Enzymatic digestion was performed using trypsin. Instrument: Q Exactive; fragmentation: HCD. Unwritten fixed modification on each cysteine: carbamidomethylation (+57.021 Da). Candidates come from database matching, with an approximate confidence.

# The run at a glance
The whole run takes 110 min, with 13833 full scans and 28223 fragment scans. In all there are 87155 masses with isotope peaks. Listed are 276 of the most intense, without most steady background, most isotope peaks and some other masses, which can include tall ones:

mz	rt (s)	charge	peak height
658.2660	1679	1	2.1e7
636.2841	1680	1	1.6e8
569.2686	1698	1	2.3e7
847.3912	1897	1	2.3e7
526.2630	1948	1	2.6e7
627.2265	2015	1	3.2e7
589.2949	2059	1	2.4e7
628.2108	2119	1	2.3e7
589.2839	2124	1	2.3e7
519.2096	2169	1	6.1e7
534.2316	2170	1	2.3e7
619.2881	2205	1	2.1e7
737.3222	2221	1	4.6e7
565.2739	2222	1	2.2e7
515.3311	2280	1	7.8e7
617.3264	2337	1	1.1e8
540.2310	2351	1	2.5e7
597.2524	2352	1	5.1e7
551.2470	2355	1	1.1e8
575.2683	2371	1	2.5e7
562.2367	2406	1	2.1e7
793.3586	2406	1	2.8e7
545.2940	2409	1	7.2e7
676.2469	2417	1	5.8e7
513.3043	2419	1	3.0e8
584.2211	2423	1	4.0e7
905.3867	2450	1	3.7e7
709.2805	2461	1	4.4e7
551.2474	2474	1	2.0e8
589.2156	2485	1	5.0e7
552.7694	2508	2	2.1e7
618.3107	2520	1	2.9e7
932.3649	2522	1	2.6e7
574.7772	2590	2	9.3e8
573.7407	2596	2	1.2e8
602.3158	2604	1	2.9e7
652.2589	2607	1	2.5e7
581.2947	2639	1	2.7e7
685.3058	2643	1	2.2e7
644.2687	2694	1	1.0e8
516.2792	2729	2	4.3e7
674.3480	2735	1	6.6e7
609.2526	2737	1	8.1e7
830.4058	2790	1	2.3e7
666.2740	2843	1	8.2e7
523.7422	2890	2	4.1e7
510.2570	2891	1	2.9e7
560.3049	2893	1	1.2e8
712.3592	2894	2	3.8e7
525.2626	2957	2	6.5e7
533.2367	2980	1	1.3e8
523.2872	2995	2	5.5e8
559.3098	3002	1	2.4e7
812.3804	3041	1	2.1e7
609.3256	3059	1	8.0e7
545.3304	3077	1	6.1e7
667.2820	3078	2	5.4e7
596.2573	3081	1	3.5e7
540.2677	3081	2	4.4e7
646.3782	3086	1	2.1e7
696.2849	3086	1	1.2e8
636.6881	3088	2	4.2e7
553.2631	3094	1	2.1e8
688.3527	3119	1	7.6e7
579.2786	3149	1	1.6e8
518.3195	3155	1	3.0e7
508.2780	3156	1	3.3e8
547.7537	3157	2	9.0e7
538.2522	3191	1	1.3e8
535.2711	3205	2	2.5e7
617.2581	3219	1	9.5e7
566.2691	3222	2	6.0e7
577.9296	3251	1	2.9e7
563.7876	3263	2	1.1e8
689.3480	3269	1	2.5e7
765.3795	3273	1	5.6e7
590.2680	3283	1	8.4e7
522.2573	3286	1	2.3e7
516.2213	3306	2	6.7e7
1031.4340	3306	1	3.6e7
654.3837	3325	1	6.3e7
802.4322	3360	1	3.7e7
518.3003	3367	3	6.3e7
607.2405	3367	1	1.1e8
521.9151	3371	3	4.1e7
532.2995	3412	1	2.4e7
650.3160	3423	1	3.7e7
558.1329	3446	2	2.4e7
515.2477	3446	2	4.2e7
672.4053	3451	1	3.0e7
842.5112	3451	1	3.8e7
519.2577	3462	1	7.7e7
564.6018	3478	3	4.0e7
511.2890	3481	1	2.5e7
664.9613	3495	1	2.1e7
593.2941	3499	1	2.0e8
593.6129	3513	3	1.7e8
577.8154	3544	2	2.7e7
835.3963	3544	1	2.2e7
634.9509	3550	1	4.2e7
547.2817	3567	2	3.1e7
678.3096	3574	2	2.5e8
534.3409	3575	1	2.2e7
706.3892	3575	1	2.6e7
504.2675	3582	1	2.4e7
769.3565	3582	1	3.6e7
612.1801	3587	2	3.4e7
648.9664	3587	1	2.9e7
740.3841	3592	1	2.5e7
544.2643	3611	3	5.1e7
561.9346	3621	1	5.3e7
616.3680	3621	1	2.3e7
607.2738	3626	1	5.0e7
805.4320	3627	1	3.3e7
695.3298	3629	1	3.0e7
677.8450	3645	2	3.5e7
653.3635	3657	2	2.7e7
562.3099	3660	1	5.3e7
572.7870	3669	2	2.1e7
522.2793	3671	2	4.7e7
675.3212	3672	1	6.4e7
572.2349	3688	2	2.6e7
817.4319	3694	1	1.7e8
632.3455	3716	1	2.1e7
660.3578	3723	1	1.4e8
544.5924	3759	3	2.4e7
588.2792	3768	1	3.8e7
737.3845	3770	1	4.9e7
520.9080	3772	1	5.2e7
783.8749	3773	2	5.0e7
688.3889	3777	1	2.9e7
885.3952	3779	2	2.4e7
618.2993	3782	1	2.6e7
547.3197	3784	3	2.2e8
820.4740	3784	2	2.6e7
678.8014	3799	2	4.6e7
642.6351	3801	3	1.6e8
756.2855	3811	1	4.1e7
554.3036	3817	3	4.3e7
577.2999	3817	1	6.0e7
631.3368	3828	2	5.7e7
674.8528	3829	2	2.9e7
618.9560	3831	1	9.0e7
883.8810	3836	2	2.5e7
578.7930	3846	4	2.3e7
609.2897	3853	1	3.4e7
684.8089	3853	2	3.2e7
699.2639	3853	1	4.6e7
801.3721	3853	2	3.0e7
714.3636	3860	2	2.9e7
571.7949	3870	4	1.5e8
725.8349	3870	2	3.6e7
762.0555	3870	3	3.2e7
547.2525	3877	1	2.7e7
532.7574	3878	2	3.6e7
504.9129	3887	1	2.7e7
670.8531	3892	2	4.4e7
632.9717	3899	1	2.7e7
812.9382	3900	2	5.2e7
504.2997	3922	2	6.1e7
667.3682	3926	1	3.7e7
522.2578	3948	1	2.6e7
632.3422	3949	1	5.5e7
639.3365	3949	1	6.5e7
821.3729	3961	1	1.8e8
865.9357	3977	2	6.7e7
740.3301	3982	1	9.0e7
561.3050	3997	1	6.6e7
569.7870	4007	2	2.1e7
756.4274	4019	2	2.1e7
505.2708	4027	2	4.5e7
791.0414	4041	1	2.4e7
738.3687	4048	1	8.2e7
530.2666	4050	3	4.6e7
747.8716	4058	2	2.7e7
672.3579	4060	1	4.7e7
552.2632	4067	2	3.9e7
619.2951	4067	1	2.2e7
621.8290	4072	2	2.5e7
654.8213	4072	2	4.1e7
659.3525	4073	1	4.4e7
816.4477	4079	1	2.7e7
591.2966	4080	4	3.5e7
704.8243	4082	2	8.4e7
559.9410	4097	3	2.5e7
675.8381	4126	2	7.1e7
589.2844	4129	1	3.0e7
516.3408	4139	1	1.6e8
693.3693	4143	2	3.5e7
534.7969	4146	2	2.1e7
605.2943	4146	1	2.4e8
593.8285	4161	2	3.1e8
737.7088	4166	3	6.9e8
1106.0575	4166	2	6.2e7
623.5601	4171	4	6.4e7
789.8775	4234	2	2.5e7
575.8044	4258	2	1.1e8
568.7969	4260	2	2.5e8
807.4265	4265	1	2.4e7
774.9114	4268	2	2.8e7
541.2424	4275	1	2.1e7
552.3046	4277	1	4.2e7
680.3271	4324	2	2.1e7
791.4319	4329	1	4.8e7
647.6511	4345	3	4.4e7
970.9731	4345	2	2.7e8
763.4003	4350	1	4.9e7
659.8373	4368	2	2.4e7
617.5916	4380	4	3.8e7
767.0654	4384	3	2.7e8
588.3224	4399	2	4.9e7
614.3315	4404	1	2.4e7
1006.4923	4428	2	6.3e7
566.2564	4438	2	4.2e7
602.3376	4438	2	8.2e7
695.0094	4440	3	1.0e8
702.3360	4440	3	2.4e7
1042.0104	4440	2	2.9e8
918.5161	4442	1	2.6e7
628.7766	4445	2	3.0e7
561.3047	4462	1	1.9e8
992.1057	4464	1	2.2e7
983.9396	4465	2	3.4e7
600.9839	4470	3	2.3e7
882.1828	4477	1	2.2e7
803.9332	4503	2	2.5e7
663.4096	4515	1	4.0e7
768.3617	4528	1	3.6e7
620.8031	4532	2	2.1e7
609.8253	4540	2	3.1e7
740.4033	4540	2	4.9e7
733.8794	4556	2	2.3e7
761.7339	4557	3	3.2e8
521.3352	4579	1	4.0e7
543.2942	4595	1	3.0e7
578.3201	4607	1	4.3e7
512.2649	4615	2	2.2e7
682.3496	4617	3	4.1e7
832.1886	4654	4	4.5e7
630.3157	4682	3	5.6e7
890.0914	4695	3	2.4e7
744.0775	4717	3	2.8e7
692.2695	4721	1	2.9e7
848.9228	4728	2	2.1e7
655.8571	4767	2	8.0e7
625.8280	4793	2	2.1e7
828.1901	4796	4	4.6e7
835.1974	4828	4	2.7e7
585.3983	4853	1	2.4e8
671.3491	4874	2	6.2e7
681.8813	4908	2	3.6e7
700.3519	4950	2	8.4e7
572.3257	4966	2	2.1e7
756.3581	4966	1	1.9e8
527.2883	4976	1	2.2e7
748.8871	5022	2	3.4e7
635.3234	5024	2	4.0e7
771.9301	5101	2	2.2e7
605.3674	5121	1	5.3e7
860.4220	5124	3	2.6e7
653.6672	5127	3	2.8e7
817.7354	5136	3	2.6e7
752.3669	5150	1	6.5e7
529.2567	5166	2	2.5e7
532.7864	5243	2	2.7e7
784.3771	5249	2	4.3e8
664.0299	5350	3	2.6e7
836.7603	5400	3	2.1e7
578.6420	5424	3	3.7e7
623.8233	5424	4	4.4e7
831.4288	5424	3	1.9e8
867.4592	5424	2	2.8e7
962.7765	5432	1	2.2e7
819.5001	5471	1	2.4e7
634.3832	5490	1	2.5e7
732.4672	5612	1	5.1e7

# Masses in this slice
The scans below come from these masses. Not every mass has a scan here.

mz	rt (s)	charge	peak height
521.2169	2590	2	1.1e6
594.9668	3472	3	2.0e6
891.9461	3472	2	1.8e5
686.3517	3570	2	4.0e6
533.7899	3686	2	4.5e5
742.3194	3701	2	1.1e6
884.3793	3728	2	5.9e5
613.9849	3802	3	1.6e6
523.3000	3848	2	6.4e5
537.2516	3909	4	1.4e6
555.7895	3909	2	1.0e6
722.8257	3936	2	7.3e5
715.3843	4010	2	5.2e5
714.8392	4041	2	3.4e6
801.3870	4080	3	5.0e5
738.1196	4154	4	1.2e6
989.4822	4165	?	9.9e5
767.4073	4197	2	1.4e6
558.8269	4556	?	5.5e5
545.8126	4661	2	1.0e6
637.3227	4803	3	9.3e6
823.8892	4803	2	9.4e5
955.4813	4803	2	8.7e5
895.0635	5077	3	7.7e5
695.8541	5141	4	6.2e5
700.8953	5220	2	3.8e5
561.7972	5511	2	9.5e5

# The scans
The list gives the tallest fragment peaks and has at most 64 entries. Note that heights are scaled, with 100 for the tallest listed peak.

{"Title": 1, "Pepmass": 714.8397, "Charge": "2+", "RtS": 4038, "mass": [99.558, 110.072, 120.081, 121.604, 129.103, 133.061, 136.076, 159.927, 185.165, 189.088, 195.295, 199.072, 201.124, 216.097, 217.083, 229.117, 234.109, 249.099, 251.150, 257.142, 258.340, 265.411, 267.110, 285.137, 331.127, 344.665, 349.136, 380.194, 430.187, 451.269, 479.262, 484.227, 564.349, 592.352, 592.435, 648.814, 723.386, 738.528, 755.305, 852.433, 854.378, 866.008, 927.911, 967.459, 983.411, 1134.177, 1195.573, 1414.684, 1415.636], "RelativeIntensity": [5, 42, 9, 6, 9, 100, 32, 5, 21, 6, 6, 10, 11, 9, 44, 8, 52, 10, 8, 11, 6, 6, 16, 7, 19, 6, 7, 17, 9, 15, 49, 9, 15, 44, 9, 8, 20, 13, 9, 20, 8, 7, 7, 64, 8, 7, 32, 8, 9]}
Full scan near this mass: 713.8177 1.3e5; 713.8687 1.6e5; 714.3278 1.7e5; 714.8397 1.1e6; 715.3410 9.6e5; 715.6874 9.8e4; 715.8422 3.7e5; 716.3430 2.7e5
Best hit: VIEHIMEDLDTN 0.99
Matched peaks: 133.06 = y1, 967.46 = b8, 234.11 = y2, 479.26 = b4, 592.35 = b5, 217.08 = y2-NH3, 110.07 = imm. H, 1195.57 = b10, 185.17 = a2, 723.39 = b6, 852.43 = b7, 331.13 = y3-H2O, 380.19 = int IEH, 267.11 = int EH, 564.35 = a5, 451.27 = a4, 201.12 = int DL-CO, 249.10 = int EH-H2O, 216.10 = y2-H2O, 484.23 = b8++, 648.81 = b11++, 251.15 = int HI, 229.12 = int DL, 349.14 = y3

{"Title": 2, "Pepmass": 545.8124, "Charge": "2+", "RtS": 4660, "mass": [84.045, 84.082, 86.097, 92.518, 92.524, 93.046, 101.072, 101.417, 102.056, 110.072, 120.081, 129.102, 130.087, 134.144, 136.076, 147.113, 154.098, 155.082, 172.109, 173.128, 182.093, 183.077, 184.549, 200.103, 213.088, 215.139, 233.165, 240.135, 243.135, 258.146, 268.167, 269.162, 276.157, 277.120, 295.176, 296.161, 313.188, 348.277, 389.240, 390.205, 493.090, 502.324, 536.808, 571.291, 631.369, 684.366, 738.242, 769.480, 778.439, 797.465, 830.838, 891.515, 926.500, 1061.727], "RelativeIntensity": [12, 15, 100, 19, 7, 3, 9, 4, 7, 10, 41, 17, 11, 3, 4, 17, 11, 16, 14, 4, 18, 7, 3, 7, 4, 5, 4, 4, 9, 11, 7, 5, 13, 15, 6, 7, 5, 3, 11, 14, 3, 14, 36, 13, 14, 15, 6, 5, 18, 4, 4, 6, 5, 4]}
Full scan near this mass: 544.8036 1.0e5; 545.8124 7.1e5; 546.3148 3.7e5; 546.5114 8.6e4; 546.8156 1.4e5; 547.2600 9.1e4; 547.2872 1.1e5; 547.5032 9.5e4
Best hit: QAIFEILEK 0.99
Matched peaks: 86.10 = imm. L/I, 120.08 = imm. F, 536.81 = precursor-H2O++, 778.44 = y6, 182.09 = b2-H2O, 129.10 = y1-H2O, 147.11 = y1, 277.12 = int FE, 84.08 = imm. K-NH3, 684.37 = b6-H2O, 172.11 = a2, 502.32 = y4, 631.37 = y5, 390.21 = int IFE, 276.16 = y2, 571.29 = b5-H2O, 84.05 = imm. E-H2O, 389.24 = y3, 258.15 = y2-H2O, 130.09 = y1-NH3, 243.14 = int EI, 101.07 = a1, 200.10 = b2, 102.06 = imm. E, 296.16 = b3-NH3, 183.08 = b2-NH3, 891.52 = y7, 295.18 = b3-H2O, 926.50 = b8-H2O, 215.14 = int EI-CO, 313.19 = b3, 797.47 = b7-H2O

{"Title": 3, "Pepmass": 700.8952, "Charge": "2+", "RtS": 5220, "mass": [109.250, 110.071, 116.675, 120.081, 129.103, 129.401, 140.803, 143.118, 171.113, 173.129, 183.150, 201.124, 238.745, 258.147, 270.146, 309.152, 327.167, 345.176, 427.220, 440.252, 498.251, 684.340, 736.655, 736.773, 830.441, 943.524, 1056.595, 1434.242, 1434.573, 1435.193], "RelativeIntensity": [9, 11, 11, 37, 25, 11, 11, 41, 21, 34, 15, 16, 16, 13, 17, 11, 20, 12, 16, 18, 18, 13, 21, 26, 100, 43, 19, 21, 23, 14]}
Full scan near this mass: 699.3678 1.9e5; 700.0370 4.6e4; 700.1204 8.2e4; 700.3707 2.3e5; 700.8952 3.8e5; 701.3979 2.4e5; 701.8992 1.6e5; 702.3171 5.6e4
Best hit: GISSLLPSLEAWK 0.90
Matched peaks: 830.44 = y7, 943.52 = y8, 143.12 = a2, 173.13 = int IS-CO, 129.10 = y1-H2O, 171.11 = b2, 327.17 = b4-H2O, 1056.60 = y9, 440.25 = b5-H2O, 201.12 = int IS, 427.22 = int PSLE, 684.34 = int PSLEAW, 258.15 = b3, 345.18 = b4

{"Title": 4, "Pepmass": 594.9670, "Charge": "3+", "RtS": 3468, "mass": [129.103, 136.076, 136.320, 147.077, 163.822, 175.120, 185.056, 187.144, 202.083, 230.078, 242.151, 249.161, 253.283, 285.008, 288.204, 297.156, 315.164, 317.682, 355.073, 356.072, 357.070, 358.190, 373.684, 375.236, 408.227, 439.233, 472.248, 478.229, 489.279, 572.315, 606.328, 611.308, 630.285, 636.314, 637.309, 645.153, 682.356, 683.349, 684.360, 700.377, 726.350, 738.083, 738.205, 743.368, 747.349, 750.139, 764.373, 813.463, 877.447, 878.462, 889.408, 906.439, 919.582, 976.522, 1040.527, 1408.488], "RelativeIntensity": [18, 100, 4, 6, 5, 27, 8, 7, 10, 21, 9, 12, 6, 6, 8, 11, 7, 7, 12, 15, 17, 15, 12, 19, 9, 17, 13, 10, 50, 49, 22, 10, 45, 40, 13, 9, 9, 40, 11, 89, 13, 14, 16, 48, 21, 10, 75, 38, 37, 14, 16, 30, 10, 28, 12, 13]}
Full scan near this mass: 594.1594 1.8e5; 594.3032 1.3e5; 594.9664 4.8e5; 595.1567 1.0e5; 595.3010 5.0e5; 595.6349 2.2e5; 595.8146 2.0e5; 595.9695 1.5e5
Best hit: DNAKNSLYLQM(ox)NSLR 0.99
Matched peaks: 136.08 = imm. Y, 700.38 = y6-CH4SO, 764.37 = y6, 489.28 = y4, 572.32 = y5-CH4SO, 743.37 = b7, 630.29 = b6, 636.31 = y5, 813.46 = y7-CH4SO, 906.44 = b8, 976.52 = y8-CH4SO, 175.12 = y1, 230.08 = b2, 747.35 = y6-NH3, 375.24 = y3, 439.23 = y7++, 889.41 = b8-NH3, 726.35 = b7-NH3, 472.25 = y4-NH3, 373.68 = y6-H2O++, 1040.53 = y8, 478.23 = int NSLY, 202.08 = a2, 242.15 = int LQ, 288.20 = y2

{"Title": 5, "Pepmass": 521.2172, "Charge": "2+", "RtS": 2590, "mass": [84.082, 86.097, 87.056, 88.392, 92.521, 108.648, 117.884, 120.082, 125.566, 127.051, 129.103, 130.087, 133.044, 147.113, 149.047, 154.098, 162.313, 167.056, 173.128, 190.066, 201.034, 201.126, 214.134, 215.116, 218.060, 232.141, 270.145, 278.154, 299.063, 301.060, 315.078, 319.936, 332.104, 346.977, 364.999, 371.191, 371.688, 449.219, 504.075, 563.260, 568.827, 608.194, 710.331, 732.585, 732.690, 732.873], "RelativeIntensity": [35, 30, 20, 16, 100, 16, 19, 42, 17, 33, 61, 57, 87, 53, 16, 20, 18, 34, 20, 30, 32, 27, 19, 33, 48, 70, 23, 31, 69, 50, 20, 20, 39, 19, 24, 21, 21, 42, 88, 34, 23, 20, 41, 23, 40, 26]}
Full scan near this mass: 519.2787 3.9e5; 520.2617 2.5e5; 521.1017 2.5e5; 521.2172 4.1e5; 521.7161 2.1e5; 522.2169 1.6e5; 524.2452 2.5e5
Best hit: CGNFNGNMK 0.99
Matched peaks: 133.04 = a1, 129.10 = y1-H2O, 130.09 = y1-NH3, 147.11 = y1, 218.06 = b2, 449.22 = y4, 120.08 = imm. F, 710.33 = y6, 332.10 = b3, 84.08 = imm. K-NH3, 563.26 = y5, 278.15 = y2, 190.07 = a2, 87.06 = imm. N, 315.08 = b3-NH3

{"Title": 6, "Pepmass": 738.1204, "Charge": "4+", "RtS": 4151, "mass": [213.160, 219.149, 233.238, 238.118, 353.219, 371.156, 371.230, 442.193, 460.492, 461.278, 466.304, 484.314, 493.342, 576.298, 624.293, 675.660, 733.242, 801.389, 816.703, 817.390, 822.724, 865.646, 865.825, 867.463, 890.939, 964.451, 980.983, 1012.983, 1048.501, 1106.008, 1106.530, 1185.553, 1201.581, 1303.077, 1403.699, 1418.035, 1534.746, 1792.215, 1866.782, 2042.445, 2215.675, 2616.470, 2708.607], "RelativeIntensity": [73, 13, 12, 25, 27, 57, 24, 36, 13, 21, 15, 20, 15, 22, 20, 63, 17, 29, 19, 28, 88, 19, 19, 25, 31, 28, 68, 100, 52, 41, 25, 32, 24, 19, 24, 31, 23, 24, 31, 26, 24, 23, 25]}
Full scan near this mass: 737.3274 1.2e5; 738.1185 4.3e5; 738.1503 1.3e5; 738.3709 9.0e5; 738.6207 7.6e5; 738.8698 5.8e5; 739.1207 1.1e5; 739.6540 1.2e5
Best hit: VIISAPSADAPM(ox)FVMGVNHEKYDNSLK 0.98
Matched peaks: 1012.98 = y17++, 822.72 = y22+++, 213.16 = b2, 980.98 = y17-CH4SO++, 675.66 = y17+++, 371.16 = int PSAD, 1048.50 = y18++, 1106.01 = y19++, 442.19 = int PSADA, 890.94 = y15++, 817.39 = y14++, 964.45 = y16++, 867.46 = y7, 1403.70 = y12, 1534.75 = y13, 576.30 = y5, 461.28 = y4, 624.29 = y10++, 484.31 = b5, 466.30 = b5-H2O

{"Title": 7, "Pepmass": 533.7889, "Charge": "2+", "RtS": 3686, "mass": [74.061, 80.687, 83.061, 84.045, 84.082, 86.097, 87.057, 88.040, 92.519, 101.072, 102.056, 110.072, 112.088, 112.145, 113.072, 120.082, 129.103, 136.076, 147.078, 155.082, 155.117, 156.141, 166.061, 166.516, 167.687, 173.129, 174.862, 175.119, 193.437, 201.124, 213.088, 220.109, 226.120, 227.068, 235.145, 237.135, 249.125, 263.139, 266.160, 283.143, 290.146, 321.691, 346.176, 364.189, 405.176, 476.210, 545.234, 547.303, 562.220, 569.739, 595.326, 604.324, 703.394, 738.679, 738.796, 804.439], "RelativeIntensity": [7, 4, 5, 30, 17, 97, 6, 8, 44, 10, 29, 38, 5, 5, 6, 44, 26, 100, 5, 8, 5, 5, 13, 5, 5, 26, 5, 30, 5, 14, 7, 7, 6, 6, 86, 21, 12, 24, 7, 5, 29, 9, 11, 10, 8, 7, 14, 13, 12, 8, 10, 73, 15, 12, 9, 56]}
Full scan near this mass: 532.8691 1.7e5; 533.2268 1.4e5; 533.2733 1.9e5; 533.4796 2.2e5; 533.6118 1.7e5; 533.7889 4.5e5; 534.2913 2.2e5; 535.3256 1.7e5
Best hit: YVTVGPQFR 0.99
Matched peaks: 136.08 = imm. Y, 235.15 = a2, 604.32 = y5, 804.44 = y7, 120.08 = imm. F, 84.05 = imm. Q-NH3, 175.12 = y1, 173.13 = int VT-CO, 263.14 = b2, 703.39 = y6, 201.12 = int VT, 547.30 = y4, 346.18 = b3-H2O, 364.19 = b3, 101.07 = imm. Q, 155.08 = int GP, 74.06 = imm. T, 226.12 = int PQ, 283.14 = int GPQ, 112.09 = imm. R-NH3

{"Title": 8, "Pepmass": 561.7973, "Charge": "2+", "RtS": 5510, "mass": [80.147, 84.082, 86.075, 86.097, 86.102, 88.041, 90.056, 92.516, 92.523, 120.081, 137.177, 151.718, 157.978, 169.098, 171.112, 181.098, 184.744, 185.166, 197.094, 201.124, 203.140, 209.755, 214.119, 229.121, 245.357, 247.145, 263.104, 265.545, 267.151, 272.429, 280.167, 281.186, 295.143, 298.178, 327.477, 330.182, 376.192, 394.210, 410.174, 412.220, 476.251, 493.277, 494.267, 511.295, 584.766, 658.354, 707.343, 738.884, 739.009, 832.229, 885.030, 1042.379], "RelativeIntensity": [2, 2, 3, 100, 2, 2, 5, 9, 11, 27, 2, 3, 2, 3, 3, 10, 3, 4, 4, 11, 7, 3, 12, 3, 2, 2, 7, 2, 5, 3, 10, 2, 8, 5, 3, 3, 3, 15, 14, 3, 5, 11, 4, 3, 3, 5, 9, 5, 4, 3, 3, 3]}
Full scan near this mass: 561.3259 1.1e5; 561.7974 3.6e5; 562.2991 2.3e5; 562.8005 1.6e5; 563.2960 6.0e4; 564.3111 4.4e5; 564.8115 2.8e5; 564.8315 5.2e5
Best hit: VNPTVFFDIA 0.99
Matched peaks: 86.10 = imm. L/I, 120.08 = imm. F, 394.21 = b4-H2O, 410.17 = int FFD, 214.12 = b2, 493.28 = b5-H2O, 201.12 = int TV, 280.17 = int PTV-H2O, 707.34 = int PTVFFD, 295.14 = int FF, 263.10 = int FD, 203.14 = y2, 267.15 = int FF-CO, 90.06 = y1, 658.35 = b6, 298.18 = int PTV, 494.27 = b5-NH3, 197.09 = b2-NH3, 412.22 = b4, 229.12 = int DI, 511.30 = b5, 88.04 = imm. D, 247.15 = int VF

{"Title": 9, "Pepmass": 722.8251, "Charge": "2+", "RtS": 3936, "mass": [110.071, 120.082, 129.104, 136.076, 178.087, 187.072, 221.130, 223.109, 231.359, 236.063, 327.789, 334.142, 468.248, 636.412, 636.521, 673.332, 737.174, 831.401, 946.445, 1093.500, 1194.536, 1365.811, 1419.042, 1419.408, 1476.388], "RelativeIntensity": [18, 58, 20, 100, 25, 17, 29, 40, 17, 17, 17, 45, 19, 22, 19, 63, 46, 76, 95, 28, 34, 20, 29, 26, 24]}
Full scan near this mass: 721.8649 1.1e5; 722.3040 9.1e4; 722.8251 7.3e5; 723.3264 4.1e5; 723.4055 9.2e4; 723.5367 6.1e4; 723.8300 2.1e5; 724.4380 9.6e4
Best hit: YSTFDGTSYTFR 0.90
Matched peaks: 136.08 = imm. Y, 831.40 = y7, 673.33 = y5, 120.08 = imm. F, 334.14 = b3-H2O, 223.11 = a2, 1194.54 = y10, 1093.50 = y9

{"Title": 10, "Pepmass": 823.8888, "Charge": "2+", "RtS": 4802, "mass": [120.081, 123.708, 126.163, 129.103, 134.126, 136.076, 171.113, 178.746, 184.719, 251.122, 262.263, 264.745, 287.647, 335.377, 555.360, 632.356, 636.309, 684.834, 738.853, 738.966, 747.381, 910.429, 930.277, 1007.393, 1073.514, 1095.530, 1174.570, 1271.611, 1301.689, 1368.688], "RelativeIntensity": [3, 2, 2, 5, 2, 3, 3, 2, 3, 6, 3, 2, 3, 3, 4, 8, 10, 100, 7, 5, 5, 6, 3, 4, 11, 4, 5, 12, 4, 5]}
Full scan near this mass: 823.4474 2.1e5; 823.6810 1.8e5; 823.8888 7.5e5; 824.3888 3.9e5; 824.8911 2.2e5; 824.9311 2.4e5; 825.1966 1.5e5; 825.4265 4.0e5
Best hit: FMPPTYYDAWSLR 0.99
Matched peaks: 684.83 = y11++, 1271.61 = y10, 1073.51 = y8, 636.31 = y10++, 632.36 = y5, 251.12 = a2, 1174.57 = y9, 747.38 = y6, 136.08 = imm. Y, 120.08 = imm. F

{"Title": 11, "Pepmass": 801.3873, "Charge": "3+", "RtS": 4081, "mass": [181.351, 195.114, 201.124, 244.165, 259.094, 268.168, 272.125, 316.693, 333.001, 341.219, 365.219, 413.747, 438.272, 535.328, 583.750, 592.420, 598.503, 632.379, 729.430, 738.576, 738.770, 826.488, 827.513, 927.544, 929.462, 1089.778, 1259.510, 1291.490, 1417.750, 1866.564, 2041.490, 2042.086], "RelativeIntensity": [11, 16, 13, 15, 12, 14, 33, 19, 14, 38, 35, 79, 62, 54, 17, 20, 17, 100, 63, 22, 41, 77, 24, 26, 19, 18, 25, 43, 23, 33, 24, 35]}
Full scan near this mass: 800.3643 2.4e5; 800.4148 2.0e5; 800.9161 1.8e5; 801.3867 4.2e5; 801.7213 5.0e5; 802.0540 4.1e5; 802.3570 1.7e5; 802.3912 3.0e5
Best hit: GVDLGSMDEEEEIATPPPPPPPK 0.90
Matched peaks: 632.38 = y6, 413.75 = y8++, 826.49 = y8, 729.43 = y7, 438.27 = y4, 535.33 = y5, 1291.49 = b12, 341.22 = y3, 365.22 = y7++, 272.13 = b3, 927.54 = y9, 316.69 = y6++, 195.11 = int PP, 244.17 = y2, 268.17 = y5++, 259.09 = int EE

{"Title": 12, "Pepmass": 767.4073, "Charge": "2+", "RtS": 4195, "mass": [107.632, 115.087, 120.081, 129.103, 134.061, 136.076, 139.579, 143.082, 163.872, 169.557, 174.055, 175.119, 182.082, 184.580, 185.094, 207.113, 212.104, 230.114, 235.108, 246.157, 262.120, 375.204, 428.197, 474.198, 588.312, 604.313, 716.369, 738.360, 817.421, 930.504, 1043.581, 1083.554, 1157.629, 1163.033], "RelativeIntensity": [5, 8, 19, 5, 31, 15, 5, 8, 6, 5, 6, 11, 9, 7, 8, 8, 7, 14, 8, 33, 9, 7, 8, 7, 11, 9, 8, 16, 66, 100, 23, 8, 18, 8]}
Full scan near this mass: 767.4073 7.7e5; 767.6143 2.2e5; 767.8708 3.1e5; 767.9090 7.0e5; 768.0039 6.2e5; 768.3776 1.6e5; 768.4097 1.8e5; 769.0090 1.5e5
Best hit: AASFNIITQQVDAR 0.99
Matched peaks: 930.50 = y8, 817.42 = y7, 246.16 = y2, 1043.58 = y9, 120.08 = imm. F, 1157.63 = y10, 230.11 = b3, 175.12 = y1, 588.31 = y5, 604.31 = b6, 262.12 = int FN, 207.11 = int SF-CO, 235.11 = int SF, 716.37 = y6, 143.08 = b2, 115.09 = a2, 212.10 = b3-H2O, 474.20 = b5-NH3, 375.20 = int FNI

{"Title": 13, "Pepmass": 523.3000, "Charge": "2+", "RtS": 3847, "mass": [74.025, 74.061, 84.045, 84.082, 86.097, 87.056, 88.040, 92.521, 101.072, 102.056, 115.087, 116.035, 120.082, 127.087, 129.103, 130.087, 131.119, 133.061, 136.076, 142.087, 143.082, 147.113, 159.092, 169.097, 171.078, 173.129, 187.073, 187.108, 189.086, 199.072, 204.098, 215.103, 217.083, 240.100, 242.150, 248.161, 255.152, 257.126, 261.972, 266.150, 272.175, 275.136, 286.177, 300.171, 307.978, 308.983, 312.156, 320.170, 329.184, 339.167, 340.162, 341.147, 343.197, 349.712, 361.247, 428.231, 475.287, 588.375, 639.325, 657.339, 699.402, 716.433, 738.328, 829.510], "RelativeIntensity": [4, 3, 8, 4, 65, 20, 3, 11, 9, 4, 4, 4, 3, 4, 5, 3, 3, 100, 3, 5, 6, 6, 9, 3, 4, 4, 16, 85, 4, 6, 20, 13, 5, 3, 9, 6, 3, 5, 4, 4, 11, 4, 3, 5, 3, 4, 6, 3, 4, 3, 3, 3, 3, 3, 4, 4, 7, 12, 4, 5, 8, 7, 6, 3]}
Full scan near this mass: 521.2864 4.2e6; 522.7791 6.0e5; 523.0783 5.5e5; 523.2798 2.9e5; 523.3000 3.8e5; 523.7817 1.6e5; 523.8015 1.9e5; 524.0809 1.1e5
Best hit: ESLQLNLTK 0.99
Matched peaks: 86.10 = imm. L/I, 87.06 = imm. N, 588.38 = y5, 101.07 = imm. Q, 699.40 = y6-NH3, 84.05 = imm. E-H2O, 716.43 = y6, 475.29 = y4, 147.11 = y1, 199.07 = b2-H2O, 248.16 = y2, 312.16 = b3-H2O, 129.10 = y1-H2O, 217.08 = b2, 84.08 = imm. K-NH3, 329.18 = int SLQ, 102.06 = a1, 361.25 = y3, 189.09 = a2, 74.06 = imm. T, 349.71 = y6-H2O++, 286.18 = y5-NH3++, 829.51 = y7, 130.09 = y1-NH3

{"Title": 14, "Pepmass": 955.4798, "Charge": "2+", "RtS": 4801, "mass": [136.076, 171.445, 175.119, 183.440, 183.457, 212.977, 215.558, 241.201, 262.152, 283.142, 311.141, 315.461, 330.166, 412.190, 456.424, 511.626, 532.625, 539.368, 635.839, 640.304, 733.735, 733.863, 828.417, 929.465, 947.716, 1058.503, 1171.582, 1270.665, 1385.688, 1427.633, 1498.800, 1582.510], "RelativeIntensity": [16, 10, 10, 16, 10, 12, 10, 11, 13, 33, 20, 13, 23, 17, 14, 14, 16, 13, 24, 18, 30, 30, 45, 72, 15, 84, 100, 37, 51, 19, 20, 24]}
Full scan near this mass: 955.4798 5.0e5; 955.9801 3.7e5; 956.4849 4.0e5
Best hit: YFTLDVLETGCHVLSR 0.99
Matched peaks: 1171.58 = y10, 1058.50 = y9, 929.47 = y8, 1385.69 = y12, 828.42 = y7, 1270.67 = y11, 283.14 = a2, 635.84 = y11++, 330.17 = int TLD, 311.14 = b2, 640.30 = b5, 412.19 = b3, 136.08 = imm. Y, 262.15 = y2, 175.12 = y1

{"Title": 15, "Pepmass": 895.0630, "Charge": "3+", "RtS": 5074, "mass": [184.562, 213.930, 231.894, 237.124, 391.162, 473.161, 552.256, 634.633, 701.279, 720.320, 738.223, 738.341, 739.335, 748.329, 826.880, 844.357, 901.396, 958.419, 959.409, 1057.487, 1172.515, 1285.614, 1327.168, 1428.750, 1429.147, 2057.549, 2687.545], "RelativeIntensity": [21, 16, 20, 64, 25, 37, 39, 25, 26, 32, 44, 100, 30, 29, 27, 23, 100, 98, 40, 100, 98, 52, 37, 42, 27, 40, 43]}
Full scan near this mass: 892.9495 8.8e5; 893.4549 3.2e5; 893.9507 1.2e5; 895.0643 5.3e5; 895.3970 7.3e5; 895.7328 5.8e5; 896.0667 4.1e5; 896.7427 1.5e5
Best hit: HAQGGTWYGVDINNEDIADNFEAF 0.90
Matched peaks: 738.34 = b7, 901.40 = b8, 1057.49 = b10, 1172.52 = b11, 958.42 = b9, 237.12 = y2, 1285.61 = b12, 552.26 = b6, 473.16 = int NNED, 720.32 = b7-H2O, 391.16 = int NFE

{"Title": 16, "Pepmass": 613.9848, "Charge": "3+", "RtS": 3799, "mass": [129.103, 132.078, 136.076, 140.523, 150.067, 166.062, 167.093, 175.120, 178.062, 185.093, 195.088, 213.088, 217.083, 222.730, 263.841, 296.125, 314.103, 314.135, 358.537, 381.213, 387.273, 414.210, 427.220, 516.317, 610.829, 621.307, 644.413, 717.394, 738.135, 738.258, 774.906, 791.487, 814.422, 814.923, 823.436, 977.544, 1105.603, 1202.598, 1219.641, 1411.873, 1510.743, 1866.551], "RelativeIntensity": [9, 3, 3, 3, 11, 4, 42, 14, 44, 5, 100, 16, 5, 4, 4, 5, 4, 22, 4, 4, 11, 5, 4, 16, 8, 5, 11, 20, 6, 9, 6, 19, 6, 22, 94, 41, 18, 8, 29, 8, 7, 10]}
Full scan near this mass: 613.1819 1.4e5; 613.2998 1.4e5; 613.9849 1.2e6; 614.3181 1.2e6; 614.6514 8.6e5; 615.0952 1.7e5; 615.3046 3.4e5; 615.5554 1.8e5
Best hit: GHPDTLNQGEFKELVR 0.99
Matched peaks: 195.09 = b2, 823.44 = y14++, 167.09 = a2, 977.54 = y8, 1219.64 = y10, 314.14 = int PDT, 814.92 = y14-NH3++, 717.39 = y12++, 791.49 = y6, 1105.60 = y9, 213.09 = int PD, 516.32 = y4, 175.12 = y1, 387.27 = y3, 644.41 = y5, 814.42 = y14-H2O++, 774.91 = y13++, 621.31 = b6, 217.08 = int DT, 185.09 = int PD-CO, 296.13 = int PDT-H2O, 427.22 = int PDTL

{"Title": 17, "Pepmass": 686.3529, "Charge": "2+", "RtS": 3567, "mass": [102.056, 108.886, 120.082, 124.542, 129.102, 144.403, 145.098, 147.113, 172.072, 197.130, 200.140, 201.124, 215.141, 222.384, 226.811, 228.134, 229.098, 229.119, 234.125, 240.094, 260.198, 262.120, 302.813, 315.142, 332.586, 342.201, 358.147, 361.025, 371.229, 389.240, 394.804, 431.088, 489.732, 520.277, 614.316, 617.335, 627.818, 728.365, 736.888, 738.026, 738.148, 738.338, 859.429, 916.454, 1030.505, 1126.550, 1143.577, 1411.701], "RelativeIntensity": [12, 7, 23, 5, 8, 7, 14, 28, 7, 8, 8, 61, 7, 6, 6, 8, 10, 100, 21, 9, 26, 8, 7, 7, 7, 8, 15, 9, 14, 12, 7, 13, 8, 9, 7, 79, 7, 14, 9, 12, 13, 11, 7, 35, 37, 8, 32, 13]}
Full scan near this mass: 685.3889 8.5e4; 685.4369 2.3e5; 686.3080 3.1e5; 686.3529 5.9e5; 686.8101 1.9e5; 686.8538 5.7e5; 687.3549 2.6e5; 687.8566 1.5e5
Best hit: VELNGNQPMEIK 0.99
Matched peaks: 229.12 = b2, 617.34 = y5, 201.12 = a2, 1030.51 = y9, 916.45 = y8, 1143.58 = y10, 147.11 = y1, 260.20 = y2, 371.23 = y3-H2O, 728.37 = y6-NH3, 389.24 = y3, 102.06 = imm. E, 738.34 = b7-NH3, 520.28 = y4, 342.20 = b3, 200.14 = int LN-CO, 228.13 = int LN, 1126.55 = y10-NH3, 129.10 = y1-H2O, 172.07 = int NG, 859.43 = y7, 627.82 = y11-H2O++

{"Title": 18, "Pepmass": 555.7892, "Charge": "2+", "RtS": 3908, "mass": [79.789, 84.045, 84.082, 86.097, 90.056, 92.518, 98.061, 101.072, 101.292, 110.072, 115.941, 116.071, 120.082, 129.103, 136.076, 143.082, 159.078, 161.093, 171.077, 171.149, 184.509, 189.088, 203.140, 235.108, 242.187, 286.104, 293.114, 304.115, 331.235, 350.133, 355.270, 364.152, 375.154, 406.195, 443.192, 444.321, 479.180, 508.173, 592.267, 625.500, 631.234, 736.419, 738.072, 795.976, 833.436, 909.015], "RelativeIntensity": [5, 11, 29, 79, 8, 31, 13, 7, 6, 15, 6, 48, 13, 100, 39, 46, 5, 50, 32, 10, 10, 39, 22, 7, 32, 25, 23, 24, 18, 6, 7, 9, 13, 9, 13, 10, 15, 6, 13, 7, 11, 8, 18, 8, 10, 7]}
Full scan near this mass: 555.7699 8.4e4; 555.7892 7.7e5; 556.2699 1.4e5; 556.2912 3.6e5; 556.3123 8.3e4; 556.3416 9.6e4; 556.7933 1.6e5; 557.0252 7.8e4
Best hit: STDAYELKIA 0.99
Matched peaks: 86.10 = imm. L/I, 161.09 = a2, 136.08 = imm. Y, 189.09 = b2, 171.08 = b2-H2O, 84.08 = imm. K-NH3, 286.10 = b3-H2O, 304.12 = b3, 203.14 = y2, 331.24 = y3, 479.18 = int DAYE, 375.15 = b4, 84.05 = imm. E-H2O, 444.32 = y4, 364.15 = int AYE, 90.06 = y1, 736.42 = y6, 355.27 = int LKI, 350.13 = int DAY

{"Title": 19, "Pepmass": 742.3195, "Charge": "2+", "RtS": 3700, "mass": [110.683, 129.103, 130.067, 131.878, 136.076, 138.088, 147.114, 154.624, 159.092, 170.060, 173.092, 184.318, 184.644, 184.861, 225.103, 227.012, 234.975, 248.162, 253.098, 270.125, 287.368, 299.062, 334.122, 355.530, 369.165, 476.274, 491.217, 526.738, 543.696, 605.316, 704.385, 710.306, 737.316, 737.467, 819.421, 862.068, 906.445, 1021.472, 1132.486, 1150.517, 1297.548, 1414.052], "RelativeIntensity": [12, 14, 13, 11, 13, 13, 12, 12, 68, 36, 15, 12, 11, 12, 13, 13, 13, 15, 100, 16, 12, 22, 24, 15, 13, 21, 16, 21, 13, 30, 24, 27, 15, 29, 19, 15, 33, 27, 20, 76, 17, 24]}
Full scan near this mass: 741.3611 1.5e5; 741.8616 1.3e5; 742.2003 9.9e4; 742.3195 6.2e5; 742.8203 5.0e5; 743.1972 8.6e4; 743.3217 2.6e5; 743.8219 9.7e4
Best hit: WM(ox)EDSDVEDLTK 0.99
Matched peaks: 1150.52 = y10, 159.09 = imm. W, 906.45 = y8, 605.32 = y5, 1021.47 = y9, 704.39 = y6, 334.12 = b2, 476.27 = y4, 819.42 = y7, 1297.55 = y11, 270.13 = b2-CH4SO, 248.16 = y2, 129.10 = y1-H2O, 147.11 = y1

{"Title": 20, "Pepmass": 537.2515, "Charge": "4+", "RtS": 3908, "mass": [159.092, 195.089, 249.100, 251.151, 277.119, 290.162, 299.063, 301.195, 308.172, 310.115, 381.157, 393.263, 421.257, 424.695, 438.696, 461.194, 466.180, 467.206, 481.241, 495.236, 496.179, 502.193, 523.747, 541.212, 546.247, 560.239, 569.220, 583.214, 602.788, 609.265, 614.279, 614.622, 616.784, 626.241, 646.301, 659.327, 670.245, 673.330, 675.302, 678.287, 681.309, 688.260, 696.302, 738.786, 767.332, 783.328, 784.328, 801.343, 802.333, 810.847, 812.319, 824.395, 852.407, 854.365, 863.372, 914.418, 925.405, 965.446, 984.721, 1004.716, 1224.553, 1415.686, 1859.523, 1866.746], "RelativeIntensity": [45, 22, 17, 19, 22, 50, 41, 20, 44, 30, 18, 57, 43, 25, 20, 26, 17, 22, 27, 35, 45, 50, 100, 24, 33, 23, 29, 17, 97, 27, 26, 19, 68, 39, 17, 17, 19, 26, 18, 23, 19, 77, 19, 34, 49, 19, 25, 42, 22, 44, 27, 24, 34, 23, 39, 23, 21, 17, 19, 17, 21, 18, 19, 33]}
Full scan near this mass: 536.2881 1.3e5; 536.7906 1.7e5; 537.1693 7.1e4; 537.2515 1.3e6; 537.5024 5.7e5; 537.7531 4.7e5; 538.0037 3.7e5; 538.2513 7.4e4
Best hit: LGVHPTSCHGWIIGEHGDSS 0.90
Matched peaks: 523.75 = b10++, 688.26 = y7, 616.78 = b11++, 502.19 = y5, 159.09 = imm. W, 801.34 = y8, 495.24 = b9++, 852.41 = b8, 310.12 = int HGD, 673.33 = b12++, 914.42 = y9, 783.33 = y8-H2O, 670.25 = y7-H2O

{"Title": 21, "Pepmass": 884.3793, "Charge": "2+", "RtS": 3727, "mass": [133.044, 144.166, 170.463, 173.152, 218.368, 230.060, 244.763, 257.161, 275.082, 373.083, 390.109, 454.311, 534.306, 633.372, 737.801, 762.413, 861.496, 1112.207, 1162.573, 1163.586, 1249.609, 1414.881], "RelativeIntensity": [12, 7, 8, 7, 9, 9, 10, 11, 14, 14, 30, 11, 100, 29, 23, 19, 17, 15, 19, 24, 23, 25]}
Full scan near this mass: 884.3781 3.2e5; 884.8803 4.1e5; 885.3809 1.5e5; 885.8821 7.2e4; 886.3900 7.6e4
Best hit: CNDESGEDVEVPYVR 0.99
Matched peaks: 534.31 = y4, 390.11 = b3, 633.37 = y5, 1163.59 = y10 13C, 1249.61 = y11, 1162.57 = y10, 762.41 = y6, 861.50 = y7, 373.08 = b3-NH3, 275.08 = b2, 133.04 = a1, 257.16 = y2-NH3

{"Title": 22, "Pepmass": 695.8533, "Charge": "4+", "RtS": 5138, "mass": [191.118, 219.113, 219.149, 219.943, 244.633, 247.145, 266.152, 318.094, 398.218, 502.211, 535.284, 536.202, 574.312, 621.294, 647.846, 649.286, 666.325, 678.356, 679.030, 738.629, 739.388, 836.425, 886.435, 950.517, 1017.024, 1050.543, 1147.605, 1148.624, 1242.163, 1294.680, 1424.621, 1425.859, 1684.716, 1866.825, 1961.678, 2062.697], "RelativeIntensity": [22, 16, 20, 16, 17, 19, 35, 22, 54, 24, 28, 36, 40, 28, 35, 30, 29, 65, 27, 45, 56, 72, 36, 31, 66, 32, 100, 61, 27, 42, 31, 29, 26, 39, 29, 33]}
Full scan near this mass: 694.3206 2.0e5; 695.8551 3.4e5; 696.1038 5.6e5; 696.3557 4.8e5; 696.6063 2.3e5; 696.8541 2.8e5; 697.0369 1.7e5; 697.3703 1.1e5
Best hit: FADSDIVPPASTWVFPTLGIMHHNK 0.90
Matched peaks: 1147.61 = y10, 836.43 = y7, 1017.02 = y18++, 678.36 = y18+++, 398.22 = y3, 1294.68 = y11, 574.31 = y10++, 536.20 = b5, 647.85 = y11++, 266.15 = int PPA, 1050.54 = y9, 649.29 = b6, 666.33 = y5, 621.29 = a6, 535.28 = y4, 191.12 = a2, 318.09 = int DSD, 219.15 = int VF-CO, 247.15 = int VF, 219.11 = b2

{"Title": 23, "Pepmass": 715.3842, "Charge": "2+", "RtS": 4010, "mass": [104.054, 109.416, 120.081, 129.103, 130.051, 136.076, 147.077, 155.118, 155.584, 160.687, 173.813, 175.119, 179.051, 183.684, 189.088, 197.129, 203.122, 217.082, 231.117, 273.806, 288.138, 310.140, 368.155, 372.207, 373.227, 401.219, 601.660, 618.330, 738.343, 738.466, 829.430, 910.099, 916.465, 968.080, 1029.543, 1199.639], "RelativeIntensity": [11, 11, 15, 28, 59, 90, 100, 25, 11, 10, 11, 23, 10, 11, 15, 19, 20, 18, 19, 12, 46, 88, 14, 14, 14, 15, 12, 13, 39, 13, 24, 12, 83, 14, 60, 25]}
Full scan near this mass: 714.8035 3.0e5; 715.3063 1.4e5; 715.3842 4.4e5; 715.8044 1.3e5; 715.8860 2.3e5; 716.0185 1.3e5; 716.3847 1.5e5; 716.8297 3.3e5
Best hit: VMGLLSNNNQALR 0.99
Matched peaks: 916.47 = y8, 1029.54 = y9, 288.14 = b3, 1199.64 = y11, 829.43 = b8, 175.12 = y1, 203.12 = a2, 231.12 = b2, 401.22 = b4, 373.23 = a4, 104.05 = imm. M

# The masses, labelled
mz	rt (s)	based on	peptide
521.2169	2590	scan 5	CGNFNGNMK
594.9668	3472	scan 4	DNAKNSLYLQM(ox)NSLR
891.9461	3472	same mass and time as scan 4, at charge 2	DNAKNSLYLQM(ox)NSLR
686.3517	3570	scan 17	VELNGNQPMEIK
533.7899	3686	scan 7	YVTVGPQFR
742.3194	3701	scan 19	WM(ox)EDSDVEDLTK
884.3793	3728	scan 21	CNDESGEDVEVPYVR
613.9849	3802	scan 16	GHPDTLNQGEFKELVR
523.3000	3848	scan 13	ESLQLNLTK
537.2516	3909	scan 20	LGVHPTSCHGWIIGEHGDSS
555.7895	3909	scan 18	STDAYELKIA
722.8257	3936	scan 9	YSTFDGTSYTFR
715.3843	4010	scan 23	VMGLLSNNNQALR
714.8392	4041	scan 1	VIEHIMEDLDTN
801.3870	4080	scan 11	GVDLGSMDEEEEIATPPPPPPPK
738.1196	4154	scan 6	VIISAPSADAPM(ox)FVMGVNHEKYDNSLK
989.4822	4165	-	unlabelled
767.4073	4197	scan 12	AASFNIITQQVDAR
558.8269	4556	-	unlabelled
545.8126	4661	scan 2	QAIFEILEK
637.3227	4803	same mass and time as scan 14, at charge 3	YFTLDVLETGCHVLSR
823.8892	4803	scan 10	FMPPTYYDAWSLR
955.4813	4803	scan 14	YFTLDVLETGCHVLSR
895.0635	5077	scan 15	HAQGGTWYGVDINNEDIADNFEAF
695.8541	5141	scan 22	FADSDIVPPASTWVFPTLGIMHHNK
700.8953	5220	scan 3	GISSLLPSLEAWK
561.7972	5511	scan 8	VNPTVFFDIA